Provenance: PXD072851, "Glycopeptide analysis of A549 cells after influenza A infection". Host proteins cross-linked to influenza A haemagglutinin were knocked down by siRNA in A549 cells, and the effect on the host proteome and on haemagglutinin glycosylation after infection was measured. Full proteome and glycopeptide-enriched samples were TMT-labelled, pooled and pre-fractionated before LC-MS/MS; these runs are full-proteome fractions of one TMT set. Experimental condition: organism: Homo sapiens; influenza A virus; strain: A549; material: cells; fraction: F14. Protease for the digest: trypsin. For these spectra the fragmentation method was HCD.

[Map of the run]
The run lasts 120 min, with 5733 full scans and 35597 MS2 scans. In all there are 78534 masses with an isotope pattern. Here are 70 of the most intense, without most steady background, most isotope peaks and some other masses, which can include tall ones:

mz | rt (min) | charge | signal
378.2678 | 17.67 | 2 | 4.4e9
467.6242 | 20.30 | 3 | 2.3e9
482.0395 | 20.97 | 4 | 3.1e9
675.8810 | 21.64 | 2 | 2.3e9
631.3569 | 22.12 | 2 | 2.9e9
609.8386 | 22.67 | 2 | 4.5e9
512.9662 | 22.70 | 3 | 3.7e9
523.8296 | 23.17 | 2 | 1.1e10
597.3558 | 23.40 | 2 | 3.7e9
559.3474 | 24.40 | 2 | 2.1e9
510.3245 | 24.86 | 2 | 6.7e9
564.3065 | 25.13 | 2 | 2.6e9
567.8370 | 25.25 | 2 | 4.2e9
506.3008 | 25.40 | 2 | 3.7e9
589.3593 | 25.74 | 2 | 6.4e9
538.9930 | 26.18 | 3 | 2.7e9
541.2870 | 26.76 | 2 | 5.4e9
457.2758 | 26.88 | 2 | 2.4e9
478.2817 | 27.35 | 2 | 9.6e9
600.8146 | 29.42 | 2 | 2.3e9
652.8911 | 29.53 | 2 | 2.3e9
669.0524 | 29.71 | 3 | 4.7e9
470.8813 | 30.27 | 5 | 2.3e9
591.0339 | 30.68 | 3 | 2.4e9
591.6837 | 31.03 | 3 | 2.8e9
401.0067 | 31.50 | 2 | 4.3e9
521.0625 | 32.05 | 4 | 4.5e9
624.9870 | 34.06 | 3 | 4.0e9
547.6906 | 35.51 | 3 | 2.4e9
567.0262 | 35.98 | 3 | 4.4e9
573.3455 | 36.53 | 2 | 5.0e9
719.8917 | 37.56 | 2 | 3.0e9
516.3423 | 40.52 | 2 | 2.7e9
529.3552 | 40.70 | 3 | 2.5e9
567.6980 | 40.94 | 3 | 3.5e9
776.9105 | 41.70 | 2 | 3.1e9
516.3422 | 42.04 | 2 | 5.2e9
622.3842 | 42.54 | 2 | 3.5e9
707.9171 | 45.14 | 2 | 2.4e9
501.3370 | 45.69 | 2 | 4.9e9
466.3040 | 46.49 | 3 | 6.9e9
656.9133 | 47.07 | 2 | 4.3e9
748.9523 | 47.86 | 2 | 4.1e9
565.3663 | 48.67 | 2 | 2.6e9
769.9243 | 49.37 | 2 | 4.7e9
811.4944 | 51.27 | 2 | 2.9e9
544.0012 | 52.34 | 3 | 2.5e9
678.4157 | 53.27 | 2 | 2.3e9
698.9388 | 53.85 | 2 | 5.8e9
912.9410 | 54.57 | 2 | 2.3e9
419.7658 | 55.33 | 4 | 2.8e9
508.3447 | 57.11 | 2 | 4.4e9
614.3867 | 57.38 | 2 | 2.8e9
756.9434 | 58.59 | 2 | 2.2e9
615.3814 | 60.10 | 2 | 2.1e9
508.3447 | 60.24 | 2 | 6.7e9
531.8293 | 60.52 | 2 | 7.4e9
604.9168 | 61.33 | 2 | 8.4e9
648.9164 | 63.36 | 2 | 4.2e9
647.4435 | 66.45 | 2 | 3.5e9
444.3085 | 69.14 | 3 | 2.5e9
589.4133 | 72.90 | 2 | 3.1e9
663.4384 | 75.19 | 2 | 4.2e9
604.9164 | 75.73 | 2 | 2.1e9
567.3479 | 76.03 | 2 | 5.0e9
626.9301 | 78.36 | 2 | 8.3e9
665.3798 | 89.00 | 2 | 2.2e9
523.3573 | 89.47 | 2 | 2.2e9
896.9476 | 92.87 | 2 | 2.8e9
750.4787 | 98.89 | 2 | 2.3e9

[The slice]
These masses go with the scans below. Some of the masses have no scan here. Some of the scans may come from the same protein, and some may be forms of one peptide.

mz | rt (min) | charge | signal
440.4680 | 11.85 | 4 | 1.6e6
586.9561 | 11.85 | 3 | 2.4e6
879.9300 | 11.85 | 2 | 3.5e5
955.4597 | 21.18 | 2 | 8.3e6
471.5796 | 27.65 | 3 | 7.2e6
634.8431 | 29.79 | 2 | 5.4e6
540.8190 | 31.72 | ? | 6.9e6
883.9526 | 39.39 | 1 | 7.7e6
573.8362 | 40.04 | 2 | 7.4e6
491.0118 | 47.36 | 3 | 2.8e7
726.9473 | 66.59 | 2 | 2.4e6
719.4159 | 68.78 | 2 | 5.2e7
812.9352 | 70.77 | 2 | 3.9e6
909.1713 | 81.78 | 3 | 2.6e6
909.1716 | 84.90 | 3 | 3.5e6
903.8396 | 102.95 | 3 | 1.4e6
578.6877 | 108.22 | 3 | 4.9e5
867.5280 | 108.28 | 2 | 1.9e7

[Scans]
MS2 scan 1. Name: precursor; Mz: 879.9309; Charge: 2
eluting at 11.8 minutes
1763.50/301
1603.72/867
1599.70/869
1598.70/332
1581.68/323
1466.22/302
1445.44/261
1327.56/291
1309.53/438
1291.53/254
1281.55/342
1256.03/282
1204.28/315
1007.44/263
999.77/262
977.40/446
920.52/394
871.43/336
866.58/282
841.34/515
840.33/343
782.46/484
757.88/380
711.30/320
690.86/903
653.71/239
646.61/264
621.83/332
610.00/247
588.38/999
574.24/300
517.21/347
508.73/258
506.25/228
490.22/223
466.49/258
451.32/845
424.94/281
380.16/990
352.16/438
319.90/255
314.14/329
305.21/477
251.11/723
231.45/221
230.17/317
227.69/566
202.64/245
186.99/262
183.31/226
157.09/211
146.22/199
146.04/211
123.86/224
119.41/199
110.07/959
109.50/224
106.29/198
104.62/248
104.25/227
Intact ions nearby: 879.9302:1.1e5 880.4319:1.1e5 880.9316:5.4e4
Candidate: (+42.01)-AHEHGHEHGHHK(+304.21) (confidence 0.99)
Ion assignments:
110.07: immonium H
251.11: b(2)
305.21: whole tag
352.16: a(3)
380.16: b(3)
451.32: y(1)
517.21: b(4)
574.24: b(5)
588.38: y(2)
621.83: y(8)^2
711.30: b(6)
782.46: y(4)
840.33: b(7)
977.40: b(8)

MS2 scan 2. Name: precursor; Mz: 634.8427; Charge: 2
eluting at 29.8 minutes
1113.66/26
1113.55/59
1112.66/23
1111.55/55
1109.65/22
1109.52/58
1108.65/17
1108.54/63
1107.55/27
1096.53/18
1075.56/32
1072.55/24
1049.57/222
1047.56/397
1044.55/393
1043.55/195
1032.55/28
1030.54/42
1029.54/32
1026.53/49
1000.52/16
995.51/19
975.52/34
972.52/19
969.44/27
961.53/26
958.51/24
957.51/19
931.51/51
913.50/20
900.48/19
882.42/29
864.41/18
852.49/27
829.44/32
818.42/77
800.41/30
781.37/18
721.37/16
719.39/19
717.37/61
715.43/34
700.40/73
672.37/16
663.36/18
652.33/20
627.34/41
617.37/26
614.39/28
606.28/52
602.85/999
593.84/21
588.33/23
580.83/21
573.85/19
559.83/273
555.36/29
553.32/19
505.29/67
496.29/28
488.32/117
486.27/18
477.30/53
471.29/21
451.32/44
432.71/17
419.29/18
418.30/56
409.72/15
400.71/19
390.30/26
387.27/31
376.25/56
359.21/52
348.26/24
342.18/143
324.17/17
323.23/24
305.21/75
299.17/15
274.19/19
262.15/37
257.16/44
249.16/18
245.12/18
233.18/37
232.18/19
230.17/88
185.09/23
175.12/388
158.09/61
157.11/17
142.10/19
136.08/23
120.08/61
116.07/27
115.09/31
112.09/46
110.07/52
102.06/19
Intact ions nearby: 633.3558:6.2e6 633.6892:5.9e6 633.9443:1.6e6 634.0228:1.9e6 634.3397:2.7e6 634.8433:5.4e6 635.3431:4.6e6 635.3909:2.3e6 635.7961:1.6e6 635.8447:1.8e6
Candidate: (+304.21)-AEM(+15.99)ETLVR (confidence 0.90)
Ion assignments:
102.06: immonium E
112.09: immonium R-NH3
157.11: y(1)-H2O
158.09: y(1)-NH3
175.12: y(1)
257.16: y(2)-NH3
274.19: y(2)
305.21: whole tag
348.26: a(1)
376.25: b(1)
387.27: y(3)
471.29: y(4)-NH3
477.30: a(2)
488.32: y(4)
505.29: b(2)
588.33: b(3)-CH4SO
602.85: precursor-CH4SO^2
617.37: y(5)
652.33: b(3)
700.40: y(6)-CH4SO
717.37: b(4)-CH4SO
781.37: b(4)
818.42: b(5)-CH4SO
829.44: y(7)-CH4SO
864.41: b(5)-H2O
882.42: b(5)
931.51: b(6)-CH4SO
995.51: b(6)

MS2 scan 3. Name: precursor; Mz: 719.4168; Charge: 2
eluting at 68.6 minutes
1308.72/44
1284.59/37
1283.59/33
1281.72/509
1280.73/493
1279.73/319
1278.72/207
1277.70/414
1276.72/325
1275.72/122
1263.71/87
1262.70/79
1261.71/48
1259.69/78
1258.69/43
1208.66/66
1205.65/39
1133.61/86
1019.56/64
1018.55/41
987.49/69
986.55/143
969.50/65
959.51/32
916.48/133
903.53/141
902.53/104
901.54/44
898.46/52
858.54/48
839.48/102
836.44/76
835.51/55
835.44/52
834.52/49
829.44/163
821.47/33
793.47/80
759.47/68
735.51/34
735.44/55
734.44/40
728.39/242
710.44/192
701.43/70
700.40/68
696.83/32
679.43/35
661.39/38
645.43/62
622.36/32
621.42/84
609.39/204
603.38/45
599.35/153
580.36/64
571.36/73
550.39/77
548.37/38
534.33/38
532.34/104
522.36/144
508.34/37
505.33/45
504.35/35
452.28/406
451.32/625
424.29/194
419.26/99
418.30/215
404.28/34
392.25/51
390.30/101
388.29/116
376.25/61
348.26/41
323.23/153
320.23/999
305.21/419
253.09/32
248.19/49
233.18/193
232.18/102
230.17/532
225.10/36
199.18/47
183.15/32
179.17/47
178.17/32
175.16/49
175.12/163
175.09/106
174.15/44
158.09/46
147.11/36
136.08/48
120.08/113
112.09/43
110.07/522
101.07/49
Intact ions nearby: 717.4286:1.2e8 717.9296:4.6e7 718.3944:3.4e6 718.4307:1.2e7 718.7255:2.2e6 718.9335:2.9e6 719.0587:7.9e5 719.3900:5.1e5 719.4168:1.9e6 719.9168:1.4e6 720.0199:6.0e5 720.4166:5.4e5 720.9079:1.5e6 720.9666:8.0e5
Candidate: (+304.21)-FFETSAK(+304.21) (confidence 0.99)
Ion assignments:
120.08: immonium F
305.21: whole tag
424.29: a(1)
451.32: y(1)
452.28: b(1)
504.35: y(2)-H2O
505.33: y(2)-NH3
522.36: y(2)
571.36: a(2)
599.35: b(2)
609.39: y(3)
700.40: a(3)
710.44: y(4)
728.39: b(3)
821.47: y(5)-H2O
829.44: b(4)
839.48: y(5)
898.46: b(5)-H2O
916.48: b(5)
969.50: b(6)-H2O
986.55: y(6)

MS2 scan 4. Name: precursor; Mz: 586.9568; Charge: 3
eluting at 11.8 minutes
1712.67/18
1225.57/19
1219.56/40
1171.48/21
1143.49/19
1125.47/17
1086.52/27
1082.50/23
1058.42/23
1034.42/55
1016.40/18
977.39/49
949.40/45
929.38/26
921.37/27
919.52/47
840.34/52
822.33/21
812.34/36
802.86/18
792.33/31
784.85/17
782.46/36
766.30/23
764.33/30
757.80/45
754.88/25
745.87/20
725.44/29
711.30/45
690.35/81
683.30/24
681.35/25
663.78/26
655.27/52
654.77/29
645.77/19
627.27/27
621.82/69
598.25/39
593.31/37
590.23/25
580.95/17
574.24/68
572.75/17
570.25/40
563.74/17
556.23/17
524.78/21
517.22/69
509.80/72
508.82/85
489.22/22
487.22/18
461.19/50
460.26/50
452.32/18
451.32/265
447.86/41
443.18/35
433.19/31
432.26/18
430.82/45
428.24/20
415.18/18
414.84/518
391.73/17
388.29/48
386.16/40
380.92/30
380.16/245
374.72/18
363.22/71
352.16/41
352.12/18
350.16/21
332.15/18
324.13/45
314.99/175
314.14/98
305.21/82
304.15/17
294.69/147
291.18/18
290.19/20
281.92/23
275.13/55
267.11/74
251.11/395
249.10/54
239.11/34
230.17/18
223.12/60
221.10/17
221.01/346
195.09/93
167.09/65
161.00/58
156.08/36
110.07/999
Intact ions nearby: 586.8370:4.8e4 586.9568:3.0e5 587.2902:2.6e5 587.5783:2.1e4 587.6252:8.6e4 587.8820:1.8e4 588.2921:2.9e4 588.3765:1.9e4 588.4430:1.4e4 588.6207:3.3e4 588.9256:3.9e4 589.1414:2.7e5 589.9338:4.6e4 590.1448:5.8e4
The same neutral mass as scan 1, at another charge and at about the same time. The peaks in common include that scan's b(4), b(5), b(6), b(7), b(8), y(1), y(4) and y(8)^2.
Candidate: (+42.01)-AHEHGHEHGHHK(+304.21) (confidence 0.99)
Ion assignments:
110.07: immonium H
167.09: internal-HG-CO
195.09: internal-HG
223.12: a(2)
239.11: internal-HE-CO
249.10: internal-HE-H2O
251.11: b(2)
267.11: internal-HE
275.13: internal-HH
294.69: y(2)^2
305.21: whole tag
324.13: internal-EHG
332.15: internal-HGH
352.16: a(3)
363.22: y(3)^2
380.16: b(3)
391.73: y(4)^2
451.32: y(1)
460.26: y(5)^2
461.19: internal-HEHG
489.22: a(4)
517.22: b(4)
524.78: y(6)^2
556.23: b(5)-H2O
574.24: b(5)
580.95: precursor-H2O^3
593.31: y(7)^2
621.82: y(8)^2
645.77: b(11)-H2O^2
654.77: b(11)^2
681.35: y(9)-H2O^2
683.30: a(6)
690.35: y(9)^2
711.30: b(6)
725.44: y(3)
745.87: y(10)-H2O^2
754.88: y(10)^2
782.46: y(4)
812.34: a(7)
822.33: b(7)-H2O
840.34: b(7)
919.52: y(5)
949.40: a(8)
977.39: b(8)
1016.40: b(9)-H2O
1034.42: b(9)
1171.48: b(10)

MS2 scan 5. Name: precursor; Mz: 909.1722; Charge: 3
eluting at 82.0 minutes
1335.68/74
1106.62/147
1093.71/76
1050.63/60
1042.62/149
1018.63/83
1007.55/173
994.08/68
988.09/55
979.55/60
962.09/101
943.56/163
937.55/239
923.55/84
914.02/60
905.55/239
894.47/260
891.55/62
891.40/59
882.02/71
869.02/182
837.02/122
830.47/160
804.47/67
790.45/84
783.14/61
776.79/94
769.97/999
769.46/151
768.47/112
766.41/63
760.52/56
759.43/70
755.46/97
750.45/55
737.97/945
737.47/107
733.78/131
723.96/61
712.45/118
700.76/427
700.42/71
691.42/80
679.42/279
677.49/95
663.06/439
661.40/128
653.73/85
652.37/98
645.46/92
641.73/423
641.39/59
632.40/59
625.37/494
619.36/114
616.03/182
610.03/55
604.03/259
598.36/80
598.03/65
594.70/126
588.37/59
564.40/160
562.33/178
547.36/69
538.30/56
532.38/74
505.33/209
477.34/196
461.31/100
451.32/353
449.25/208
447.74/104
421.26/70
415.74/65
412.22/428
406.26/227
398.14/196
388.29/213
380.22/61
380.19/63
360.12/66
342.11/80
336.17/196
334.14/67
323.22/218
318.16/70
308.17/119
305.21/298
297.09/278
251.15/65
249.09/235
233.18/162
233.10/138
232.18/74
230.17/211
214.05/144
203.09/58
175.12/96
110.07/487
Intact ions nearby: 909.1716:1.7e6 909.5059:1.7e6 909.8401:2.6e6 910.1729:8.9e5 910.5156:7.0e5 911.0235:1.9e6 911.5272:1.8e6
Candidate: (+304.21)-TVM(+15.99)NGALVK(+304.21)PTHIIVETM(+15.99)M (confidence 0.70); alternatively (+304.21)-TVM(+15.99)NGALVK(+304.21)PTHIIVETMM(+15.99) (confidence 0.25)
Ion assignments for the leading candidate:
110.07: immonium H
233.10: y(2)-CH4SO
297.09: y(2)
305.21: whole tag
318.16: internal-PTH-H2O
334.14: y(3)-CH4SO
336.17: internal-PTH
398.14: y(3)
406.26: b(1)
449.25: internal-PTHI
477.34: a(2)
505.33: b(2)
562.33: internal-PTHII
588.37: b(3)-CH4SO
645.46: internal-LVK(+304.21)
652.37: b(3)
661.40: internal-PTHIIV
759.43: b(5)-CH4SO
766.41: b(4)
768.47: internal-K(+304.21)PTH
769.97: b(9)^2
830.47: b(6)-CH4SO
869.02: b(11)^2
894.47: b(6)
937.55: b(12)^2
943.56: b(7)-CH4SO
979.55: a(7)
994.08: b(13)^2
1007.55: b(7)
1042.62: b(8)-CH4SO
1050.63: b(14)^2
1106.62: b(8)

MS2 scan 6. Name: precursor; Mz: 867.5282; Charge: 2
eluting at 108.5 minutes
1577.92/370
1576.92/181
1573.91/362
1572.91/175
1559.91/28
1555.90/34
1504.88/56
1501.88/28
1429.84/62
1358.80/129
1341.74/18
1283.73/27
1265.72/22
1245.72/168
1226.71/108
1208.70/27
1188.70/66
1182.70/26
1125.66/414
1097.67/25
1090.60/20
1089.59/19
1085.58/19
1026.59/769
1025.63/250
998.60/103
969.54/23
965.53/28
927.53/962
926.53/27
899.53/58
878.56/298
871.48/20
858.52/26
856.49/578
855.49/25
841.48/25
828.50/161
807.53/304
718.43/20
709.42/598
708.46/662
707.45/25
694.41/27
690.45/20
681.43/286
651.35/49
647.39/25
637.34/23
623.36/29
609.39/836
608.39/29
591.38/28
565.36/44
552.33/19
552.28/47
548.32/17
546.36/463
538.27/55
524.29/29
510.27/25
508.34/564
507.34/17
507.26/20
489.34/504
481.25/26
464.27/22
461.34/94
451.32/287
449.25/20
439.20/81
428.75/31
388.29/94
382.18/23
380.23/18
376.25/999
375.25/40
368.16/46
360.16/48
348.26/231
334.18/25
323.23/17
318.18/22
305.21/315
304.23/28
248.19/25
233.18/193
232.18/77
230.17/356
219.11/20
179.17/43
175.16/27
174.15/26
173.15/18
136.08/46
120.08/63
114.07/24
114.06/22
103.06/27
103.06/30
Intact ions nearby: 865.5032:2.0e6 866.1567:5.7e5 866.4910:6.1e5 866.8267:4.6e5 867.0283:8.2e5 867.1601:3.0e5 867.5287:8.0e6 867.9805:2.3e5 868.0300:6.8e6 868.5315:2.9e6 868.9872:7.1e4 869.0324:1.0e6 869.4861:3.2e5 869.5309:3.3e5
Candidate: (+304.21)-ALGYFAVVTGK(+304.21) (confidence 0.99)
Ion assignments:
120.08: immonium F
136.08: immonium Y
219.11: internal-FA
305.21: whole tag
318.18: internal-FAV
334.18: internal-LGY
348.26: a(1)
368.16: internal-GYF
376.25: b(1)
382.18: internal-YFA
439.20: internal-GYFA
451.32: y(1)
461.34: a(2)
481.25: internal-LGYF
489.34: b(2)
508.34: y(2)
546.36: b(3)
591.38: y(3)-H2O
609.39: y(3)
623.36: y(9)^2
681.43: a(4)
690.45: y(4)-H2O
708.46: y(4)
709.42: b(4)
807.53: y(5)
828.50: a(5)
856.49: b(5)
858.52: precursor-H2O^2
878.56: y(6)
899.53: a(6)
927.53: b(6)
998.60: a(7)
1025.63: y(7)
1026.59: b(7)
1097.67: a(8)
1125.66: b(8)
1188.70: y(8)
1208.70: b(9)-H2O
1226.71: b(9)
1245.72: y(9)
1265.72: b(10)-H2O
1283.73: b(10)
1358.80: y(10)

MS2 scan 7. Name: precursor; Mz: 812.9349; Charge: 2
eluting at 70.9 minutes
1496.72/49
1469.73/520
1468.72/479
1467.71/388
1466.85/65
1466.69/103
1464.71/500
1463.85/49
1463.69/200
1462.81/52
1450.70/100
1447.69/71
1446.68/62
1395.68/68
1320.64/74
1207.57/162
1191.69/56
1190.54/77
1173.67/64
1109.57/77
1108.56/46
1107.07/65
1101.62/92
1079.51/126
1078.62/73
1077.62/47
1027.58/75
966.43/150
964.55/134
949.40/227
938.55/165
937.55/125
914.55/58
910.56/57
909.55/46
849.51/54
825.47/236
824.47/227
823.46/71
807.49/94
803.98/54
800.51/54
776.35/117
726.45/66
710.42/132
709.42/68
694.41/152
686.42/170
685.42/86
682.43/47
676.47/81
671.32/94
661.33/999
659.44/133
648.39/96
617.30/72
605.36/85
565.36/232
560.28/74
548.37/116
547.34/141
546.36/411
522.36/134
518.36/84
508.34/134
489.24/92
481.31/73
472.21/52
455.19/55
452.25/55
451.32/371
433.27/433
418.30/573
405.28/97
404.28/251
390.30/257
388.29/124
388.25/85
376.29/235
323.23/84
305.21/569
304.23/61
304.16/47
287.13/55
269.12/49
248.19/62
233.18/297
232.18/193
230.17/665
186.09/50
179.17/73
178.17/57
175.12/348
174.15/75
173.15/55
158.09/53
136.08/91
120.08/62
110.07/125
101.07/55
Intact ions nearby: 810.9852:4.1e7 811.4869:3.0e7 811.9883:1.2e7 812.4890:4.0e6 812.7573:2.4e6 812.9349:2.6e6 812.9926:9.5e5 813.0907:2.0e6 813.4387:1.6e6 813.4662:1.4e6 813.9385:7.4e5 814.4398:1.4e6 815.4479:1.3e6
Candidate: (+304.21)-LQIW(+3.99)DTAGQER (confidence 0.40); alternatively (+304.21)-LQLW(+3.99)DTAGQER (confidence 0.40); alternatively (+304.21)-IQLW(+3.99)DTAGQER (confidence 0.05); alternatively (+304.21)-IQIW(+3.99)DTAGQER (confidence 0.05)
Ion assignments for the leading candidate:
101.07: immonium Q
158.09: y(1)-NH3
175.12: y(1)
287.13: y(2)-NH3
304.16: y(2)
305.21: whole tag
390.30: a(1)
418.30: b(1)
472.21: y(4)-NH3
489.24: y(4)
518.36: a(2)
546.36: b(2)
560.28: y(5)
659.44: b(3)
661.33: y(6)
776.35: y(7)
849.51: b(4)
949.40: y(8)-NH3
964.55: b(5)
966.43: y(8)
1079.51: y(9)
1190.54: y(10)-NH3
1207.57: y(10)

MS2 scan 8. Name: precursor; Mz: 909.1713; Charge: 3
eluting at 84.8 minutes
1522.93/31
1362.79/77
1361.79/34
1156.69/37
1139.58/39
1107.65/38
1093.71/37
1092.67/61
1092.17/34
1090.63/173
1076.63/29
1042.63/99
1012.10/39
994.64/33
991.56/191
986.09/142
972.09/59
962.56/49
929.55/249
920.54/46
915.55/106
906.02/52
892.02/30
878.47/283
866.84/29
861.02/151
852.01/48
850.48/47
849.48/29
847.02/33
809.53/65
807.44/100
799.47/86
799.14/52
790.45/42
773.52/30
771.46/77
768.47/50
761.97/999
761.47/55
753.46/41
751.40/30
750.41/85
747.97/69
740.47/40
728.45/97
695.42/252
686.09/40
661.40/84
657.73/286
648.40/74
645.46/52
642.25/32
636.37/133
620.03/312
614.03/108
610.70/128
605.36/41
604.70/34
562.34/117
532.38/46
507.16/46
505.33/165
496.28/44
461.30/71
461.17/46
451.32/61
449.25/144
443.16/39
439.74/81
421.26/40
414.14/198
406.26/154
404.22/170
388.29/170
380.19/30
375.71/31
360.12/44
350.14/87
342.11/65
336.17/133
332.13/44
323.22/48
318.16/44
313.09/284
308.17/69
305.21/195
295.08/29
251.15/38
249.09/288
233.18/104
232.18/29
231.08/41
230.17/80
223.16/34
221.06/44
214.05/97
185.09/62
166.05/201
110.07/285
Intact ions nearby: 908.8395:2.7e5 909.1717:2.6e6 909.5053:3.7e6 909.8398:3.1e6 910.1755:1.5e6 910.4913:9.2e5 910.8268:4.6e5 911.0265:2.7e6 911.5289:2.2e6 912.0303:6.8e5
Candidate: (+304.21)-TVMNGALVK(+304.21)PTHIIVETM(+15.99)M(+15.99) (confidence 0.99)
Ion assignments:
110.07: immonium H
166.05: y(1)
223.16: internal-HI-CO
249.09: y(2)-CH4SO
251.15: internal-HI
295.08: y(2)-H2O
305.21: whole tag
313.09: y(2)
318.16: internal-PTH-H2O
336.17: internal-PTH
350.14: y(3)-CH4SO
406.26: b(1)
414.14: y(3)
449.25: internal-PTHI
505.33: b(2)
532.38: internal-VK(+304.21)
562.34: internal-PTHII
636.37: b(3)
642.25: y(5)
645.46: internal-LVK(+304.21)
661.40: internal-PTHIIV
750.41: b(4)
753.46: b(9)-NH3^2
761.97: b(9)^2
768.47: internal-K(+304.21)PTH
807.44: b(5)
850.48: a(6)
852.01: b(11)-H2O^2
861.02: b(11)^2
878.47: b(6)
920.54: b(12)-H2O^2
929.55: b(12)^2
986.09: b(13)^2
991.56: b(7)
1042.63: b(14)^2
1090.63: b(8)
1092.17: b(15)^2
1092.67: b(15)^2 iso1
1139.58: y(10)-CH4SO
1156.69: b(16)^2
1522.93: b(9)

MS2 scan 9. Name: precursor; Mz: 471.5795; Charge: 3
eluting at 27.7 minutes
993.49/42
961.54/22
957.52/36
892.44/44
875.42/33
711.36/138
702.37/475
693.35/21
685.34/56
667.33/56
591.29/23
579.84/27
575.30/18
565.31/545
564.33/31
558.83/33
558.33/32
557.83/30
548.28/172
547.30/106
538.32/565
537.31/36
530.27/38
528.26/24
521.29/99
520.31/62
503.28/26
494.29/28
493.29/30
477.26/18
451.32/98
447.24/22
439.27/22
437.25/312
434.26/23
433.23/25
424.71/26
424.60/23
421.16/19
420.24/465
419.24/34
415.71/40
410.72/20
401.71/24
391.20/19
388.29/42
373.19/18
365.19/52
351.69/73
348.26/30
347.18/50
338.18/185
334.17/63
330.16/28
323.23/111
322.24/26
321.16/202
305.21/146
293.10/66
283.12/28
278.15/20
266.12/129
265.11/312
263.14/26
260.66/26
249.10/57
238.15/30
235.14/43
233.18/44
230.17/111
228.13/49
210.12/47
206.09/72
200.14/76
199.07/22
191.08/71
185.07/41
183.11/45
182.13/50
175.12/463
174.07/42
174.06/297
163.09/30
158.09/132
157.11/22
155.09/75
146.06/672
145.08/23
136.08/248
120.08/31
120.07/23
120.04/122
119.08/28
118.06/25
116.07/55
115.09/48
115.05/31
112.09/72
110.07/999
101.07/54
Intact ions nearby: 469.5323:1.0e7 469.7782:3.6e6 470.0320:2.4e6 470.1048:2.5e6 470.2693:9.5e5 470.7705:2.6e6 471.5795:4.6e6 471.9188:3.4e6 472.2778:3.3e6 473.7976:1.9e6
Candidate: (+304.21)-DTW(+3.99)HQVYR (confidence 0.90)
Ion assignments:
101.07: immonium Q
110.07: immonium H
112.09: immonium R-NH3
136.08: immonium Y
157.11: y(1)-H2O
158.09: y(1)-NH3
175.12: y(1)
200.14: internal-QV-CO
228.13: internal-QV
235.14: internal-VY-CO
263.14: internal-VY
266.12: internal-HQ
305.21: whole tag
321.16: y(2)-NH3
338.18: y(2)
351.69: y(5)^2
365.19: internal-HQV
391.20: internal-QVY
415.71: b(4)-H2O^2
419.24: y(3)-H2O
420.24: b(1)
424.71: b(4)^2
437.25: y(3)
493.29: a(2)
503.28: b(2)-H2O
521.29: b(2)
528.26: internal-HQVY
547.30: y(4)-H2O
548.28: y(4)-NH3
565.31: y(4)
685.34: y(5)-NH3
693.35: b(3)-H2O
702.37: y(5)
711.36: b(3)
875.42: y(6)-NH3
892.44: y(6)
993.49: y(7)

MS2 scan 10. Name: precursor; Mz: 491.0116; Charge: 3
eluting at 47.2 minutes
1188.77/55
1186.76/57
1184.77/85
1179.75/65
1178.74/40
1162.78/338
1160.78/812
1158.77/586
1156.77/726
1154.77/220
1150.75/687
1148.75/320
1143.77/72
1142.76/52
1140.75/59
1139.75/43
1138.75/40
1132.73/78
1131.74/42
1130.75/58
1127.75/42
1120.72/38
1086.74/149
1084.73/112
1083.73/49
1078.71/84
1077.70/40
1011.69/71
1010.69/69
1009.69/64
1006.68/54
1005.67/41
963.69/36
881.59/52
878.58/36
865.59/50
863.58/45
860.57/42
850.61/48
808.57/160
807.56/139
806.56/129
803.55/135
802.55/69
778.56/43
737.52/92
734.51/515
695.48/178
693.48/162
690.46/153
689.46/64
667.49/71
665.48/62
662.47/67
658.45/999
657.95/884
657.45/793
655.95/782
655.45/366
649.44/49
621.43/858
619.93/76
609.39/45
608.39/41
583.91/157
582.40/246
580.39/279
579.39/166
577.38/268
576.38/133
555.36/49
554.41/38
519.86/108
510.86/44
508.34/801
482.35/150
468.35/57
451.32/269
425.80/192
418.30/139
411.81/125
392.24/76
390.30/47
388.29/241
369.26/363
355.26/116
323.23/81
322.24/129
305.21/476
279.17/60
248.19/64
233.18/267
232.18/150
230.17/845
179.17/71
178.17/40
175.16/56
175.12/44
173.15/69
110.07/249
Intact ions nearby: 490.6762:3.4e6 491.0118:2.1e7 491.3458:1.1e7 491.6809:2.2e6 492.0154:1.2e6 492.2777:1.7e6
Candidate: none found

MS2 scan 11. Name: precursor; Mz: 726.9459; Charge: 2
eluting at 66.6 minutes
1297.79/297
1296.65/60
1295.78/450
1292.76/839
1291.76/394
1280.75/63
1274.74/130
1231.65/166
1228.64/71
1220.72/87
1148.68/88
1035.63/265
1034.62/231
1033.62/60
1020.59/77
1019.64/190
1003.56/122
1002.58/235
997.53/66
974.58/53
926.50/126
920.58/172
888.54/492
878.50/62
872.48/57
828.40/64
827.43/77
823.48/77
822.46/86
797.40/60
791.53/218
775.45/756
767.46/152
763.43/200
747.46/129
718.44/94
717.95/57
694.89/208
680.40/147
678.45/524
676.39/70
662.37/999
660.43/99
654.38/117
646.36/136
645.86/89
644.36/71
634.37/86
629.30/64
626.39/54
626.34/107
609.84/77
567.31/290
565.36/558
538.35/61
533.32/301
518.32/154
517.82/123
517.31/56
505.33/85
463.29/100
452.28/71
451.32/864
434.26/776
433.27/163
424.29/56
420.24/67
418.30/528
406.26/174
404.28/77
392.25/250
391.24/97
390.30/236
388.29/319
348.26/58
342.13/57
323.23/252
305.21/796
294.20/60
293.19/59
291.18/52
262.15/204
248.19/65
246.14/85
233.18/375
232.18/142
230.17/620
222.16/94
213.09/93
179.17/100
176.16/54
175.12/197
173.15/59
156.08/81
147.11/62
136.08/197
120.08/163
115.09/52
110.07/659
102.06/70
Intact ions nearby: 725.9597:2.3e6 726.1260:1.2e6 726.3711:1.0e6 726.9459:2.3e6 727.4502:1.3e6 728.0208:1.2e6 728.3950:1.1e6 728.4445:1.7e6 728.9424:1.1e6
Candidate: (+304.21)-EVEILNK(+304.21) (confidence 0.90)
Ion assignments:
102.06: immonium E
305.21: whole tag
406.26: a(1)
434.26: b(1)
451.32: y(1)
505.33: a(2)
533.32: b(2)
565.36: y(2)
634.37: a(3)
644.36: b(3)-H2O
662.37: b(3)
678.45: y(3)
717.95: precursor-H2O^2
718.44: precursor-NH3^2
747.46: a(4)
775.45: b(4)
791.53: y(4)
888.54: b(5)
920.58: y(5)
1002.58: b(6)
1019.64: y(6)

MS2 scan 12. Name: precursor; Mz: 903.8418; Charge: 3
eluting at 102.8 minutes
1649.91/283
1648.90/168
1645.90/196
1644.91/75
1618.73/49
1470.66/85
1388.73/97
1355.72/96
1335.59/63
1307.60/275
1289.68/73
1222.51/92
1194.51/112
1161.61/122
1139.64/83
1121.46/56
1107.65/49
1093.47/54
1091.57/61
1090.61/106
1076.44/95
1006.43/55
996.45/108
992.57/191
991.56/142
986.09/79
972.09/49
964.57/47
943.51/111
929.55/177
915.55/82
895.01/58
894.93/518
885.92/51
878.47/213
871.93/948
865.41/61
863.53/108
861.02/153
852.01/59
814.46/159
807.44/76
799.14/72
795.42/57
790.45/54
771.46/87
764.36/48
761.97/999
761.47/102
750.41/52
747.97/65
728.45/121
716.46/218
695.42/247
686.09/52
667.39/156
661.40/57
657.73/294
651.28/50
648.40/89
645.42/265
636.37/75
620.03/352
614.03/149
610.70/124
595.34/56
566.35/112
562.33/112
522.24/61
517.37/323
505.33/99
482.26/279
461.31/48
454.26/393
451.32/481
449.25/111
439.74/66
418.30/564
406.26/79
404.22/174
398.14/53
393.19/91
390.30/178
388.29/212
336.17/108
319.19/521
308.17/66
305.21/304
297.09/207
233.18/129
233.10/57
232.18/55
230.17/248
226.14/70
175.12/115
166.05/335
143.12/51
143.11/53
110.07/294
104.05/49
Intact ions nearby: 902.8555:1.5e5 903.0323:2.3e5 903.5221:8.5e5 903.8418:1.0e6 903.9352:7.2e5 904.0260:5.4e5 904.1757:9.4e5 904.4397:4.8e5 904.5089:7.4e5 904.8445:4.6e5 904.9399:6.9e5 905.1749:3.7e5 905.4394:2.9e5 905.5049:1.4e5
Compared with scan 8, the neutral mass is about 15.99 Da lighter. Shared peaks include scan 8's b(5), b(6), b(7), b(9)^2, b(11)^2, b(12)^2, b(13)^2 and y(1). Moved by the same mass: that scan's y(2) to 297.09, y(3) to 398.14.
Candidate: (+304.21)-TVMNGALVK(+304.21)PTHIIVETMM(+15.99) (confidence 0.95)
Ion assignments:
104.05: immonium M
110.07: immonium H
166.05: y(1)
233.10: y(2)-CH4SO
297.09: y(2)
305.21: whole tag
336.17: internal-PTH
398.14: y(3)
406.26: b(1)
449.25: internal-PTHI
505.33: b(2)
562.33: internal-PTHII
636.37: b(3)
661.40: internal-PTHIIV
750.41: b(4)
761.97: b(9)^2
807.44: b(5)
852.01: b(11)-H2O^2
861.02: b(11)^2
878.47: b(6)
929.55: b(12)^2
986.09: b(13)^2
991.56: b(7)

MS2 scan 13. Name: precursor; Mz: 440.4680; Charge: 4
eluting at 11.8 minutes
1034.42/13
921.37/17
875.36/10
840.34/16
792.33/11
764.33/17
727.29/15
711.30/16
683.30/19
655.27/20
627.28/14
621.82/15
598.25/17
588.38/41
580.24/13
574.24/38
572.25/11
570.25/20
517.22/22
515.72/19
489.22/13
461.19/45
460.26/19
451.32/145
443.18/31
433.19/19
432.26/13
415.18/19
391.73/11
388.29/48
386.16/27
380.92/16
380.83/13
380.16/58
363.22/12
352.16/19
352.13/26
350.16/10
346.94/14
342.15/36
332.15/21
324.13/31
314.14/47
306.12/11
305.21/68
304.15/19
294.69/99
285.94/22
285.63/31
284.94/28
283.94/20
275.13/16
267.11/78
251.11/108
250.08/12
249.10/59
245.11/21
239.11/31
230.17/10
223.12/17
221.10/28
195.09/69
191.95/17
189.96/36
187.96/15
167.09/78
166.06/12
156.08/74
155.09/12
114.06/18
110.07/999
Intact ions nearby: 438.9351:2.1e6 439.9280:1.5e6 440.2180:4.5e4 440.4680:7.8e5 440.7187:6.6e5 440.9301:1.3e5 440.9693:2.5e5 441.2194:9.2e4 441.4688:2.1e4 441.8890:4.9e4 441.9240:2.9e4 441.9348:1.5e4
Same neutral mass as scan 1, in a different charge state and at about the same time. The peaks in common include that scan's b(3), b(4), b(5), b(6), b(7), y(1), y(2) and y(8)^2.
Candidate: (+42.01)-AHEHGHEHGHHK(+304.21) (confidence 0.99)
Ion assignments:
110.07: immonium H
114.06: b(1)
167.09: internal-HG-CO
195.09: internal-HG
223.12: a(2)
239.11: internal-HE-CO
249.10: internal-HE-H2O
251.11: b(2)
267.11: internal-HE
275.13: internal-HH
294.69: y(2)^2
305.21: whole tag
306.12: internal-EHG-H2O
324.13: internal-EHG
332.15: internal-HGH
352.16: a(3)
363.22: y(3)^2
380.16: b(3)
391.73: y(4)^2
451.32: y(1)
460.26: y(5)^2
461.19: internal-HEHG
489.22: a(4)
517.22: b(4)
574.24: b(5)
588.38: y(2)
621.82: y(8)^2
683.30: a(6)
711.30: b(6)
840.34: b(7)
1034.42: b(9)

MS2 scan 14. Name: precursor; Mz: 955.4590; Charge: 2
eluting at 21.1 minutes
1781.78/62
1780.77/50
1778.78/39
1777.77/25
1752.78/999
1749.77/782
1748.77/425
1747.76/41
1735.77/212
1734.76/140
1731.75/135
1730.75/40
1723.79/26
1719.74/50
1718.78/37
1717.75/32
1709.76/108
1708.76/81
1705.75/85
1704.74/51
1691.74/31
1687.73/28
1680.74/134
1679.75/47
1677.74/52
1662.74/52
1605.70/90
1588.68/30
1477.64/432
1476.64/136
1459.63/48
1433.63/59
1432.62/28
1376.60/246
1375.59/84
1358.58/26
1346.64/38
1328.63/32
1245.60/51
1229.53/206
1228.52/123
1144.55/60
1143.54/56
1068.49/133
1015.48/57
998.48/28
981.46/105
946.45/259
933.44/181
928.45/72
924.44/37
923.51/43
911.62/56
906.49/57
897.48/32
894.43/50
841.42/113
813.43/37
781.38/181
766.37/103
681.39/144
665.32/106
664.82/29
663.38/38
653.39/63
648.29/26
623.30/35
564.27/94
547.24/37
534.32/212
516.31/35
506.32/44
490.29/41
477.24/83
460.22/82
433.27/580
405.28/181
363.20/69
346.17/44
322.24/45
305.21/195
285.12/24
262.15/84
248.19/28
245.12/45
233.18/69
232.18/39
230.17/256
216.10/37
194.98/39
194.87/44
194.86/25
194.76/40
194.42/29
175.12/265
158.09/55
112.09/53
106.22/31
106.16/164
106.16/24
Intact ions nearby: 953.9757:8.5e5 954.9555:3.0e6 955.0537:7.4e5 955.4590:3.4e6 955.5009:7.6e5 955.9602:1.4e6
Candidate: (+304.21)-QTFC(+57.02)SSQTTSNTSR selected as M+1 (confidence 0.99)
Ion assignments:
112.09: immonium R-NH3
158.09: y(1)-NH3
175.12: y(1)
245.12: y(2)-NH3
262.15: y(2)
305.21: whole tag
346.17: y(3)-NH3
363.20: y(3)
405.28: a(1)
433.27: b(1)
460.22: y(4)-NH3
477.24: y(4)
506.32: a(2)
516.31: b(2)-H2O
534.32: b(2)
547.24: y(5)-NH3
564.27: y(5)
648.29: y(6)-NH3
653.39: a(3)
663.38: b(3)-H2O
665.32: y(6)
681.39: b(3)
766.37: y(7)
813.43: a(4)
841.42: b(4)
894.43: y(8)
928.45: b(5)
946.45: precursor-NH3^2
981.46: y(9)
1015.48: b(6)
1068.49: y(10)
1143.54: b(7)
1144.55: b(7) iso1
1228.52: y(11)
1229.53: y(11) iso1
1375.59: y(12)
1376.60: y(12) iso1
1476.64: y(13)
1477.64: y(13) iso1

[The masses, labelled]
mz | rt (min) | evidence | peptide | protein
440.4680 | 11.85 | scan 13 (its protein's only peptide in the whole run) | (+42.01)-AHEHGHEHGHHK(+304.21) | NDUFB3 (rests on one peptide)
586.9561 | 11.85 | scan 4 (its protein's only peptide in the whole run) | (+42.01)-AHEHGHEHGHHK(+304.21) | NDUFB3 (rests on one peptide)
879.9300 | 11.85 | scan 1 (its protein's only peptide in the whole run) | (+42.01)-AHEHGHEHGHHK(+304.21) | NDUFB3 (rests on one peptide)
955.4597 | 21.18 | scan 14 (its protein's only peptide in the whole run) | (+304.21)-QTFC(+57.02)SSQTTSNTSR selected as M+1 | POLR3E (rests on one peptide)
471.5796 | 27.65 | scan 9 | (+304.21)-DTW(+3.99)HQVYR | OPA1
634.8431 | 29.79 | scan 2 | (+304.21)-AEM(+15.99)ETLVR | DPYSL5
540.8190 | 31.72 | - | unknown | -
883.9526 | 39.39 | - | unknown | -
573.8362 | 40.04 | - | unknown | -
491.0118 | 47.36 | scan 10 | unknown | -
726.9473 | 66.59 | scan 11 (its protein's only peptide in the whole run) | (+304.21)-EVEILNK(+304.21) | RAPGEF1 (rests on one peptide)
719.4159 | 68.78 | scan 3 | (+304.21)-FFETSAK(+304.21) | RAB10 (or a close relative)
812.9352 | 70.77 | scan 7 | (+304.21)-LQIW(+3.99)DTAGQER (I or L uncertain) | RAB10 (or a close relative)
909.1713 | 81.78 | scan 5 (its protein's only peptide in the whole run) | (+304.21)-TVM(+15.99)NGALVK(+304.21)PTHIIVETM(+15.99)M (site uncertain) | SLC6A6 (rests on one peptide)
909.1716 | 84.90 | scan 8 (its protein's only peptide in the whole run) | (+304.21)-TVMNGALVK(+304.21)PTHIIVETM(+15.99)M(+15.99) | SLC6A6 (rests on one peptide)
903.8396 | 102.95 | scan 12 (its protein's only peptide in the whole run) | (+304.21)-TVMNGALVK(+304.21)PTHIIVETMM(+15.99) | SLC6A6 (rests on one peptide)
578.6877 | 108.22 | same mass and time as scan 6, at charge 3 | (+304.21)-ALGYFAVVTGK(+304.21) | OPA1
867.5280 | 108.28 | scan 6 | (+304.21)-ALGYFAVVTGK(+304.21) | OPA1

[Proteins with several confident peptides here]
- Scans 3 and 7: 2 peptides of Ras-related protein Rab-10 (RAB10, P61026). These scans cover residues 60-70 and 148-154 of its 200 residues. Each could also come from a close relative.
- Scans 6 and 9: 2 peptides of Dynamin-like GTPase OPA1, mitochondrial (OPA1, O60313). These scans cover residues 495-505 and 835-842 of its 960 residues.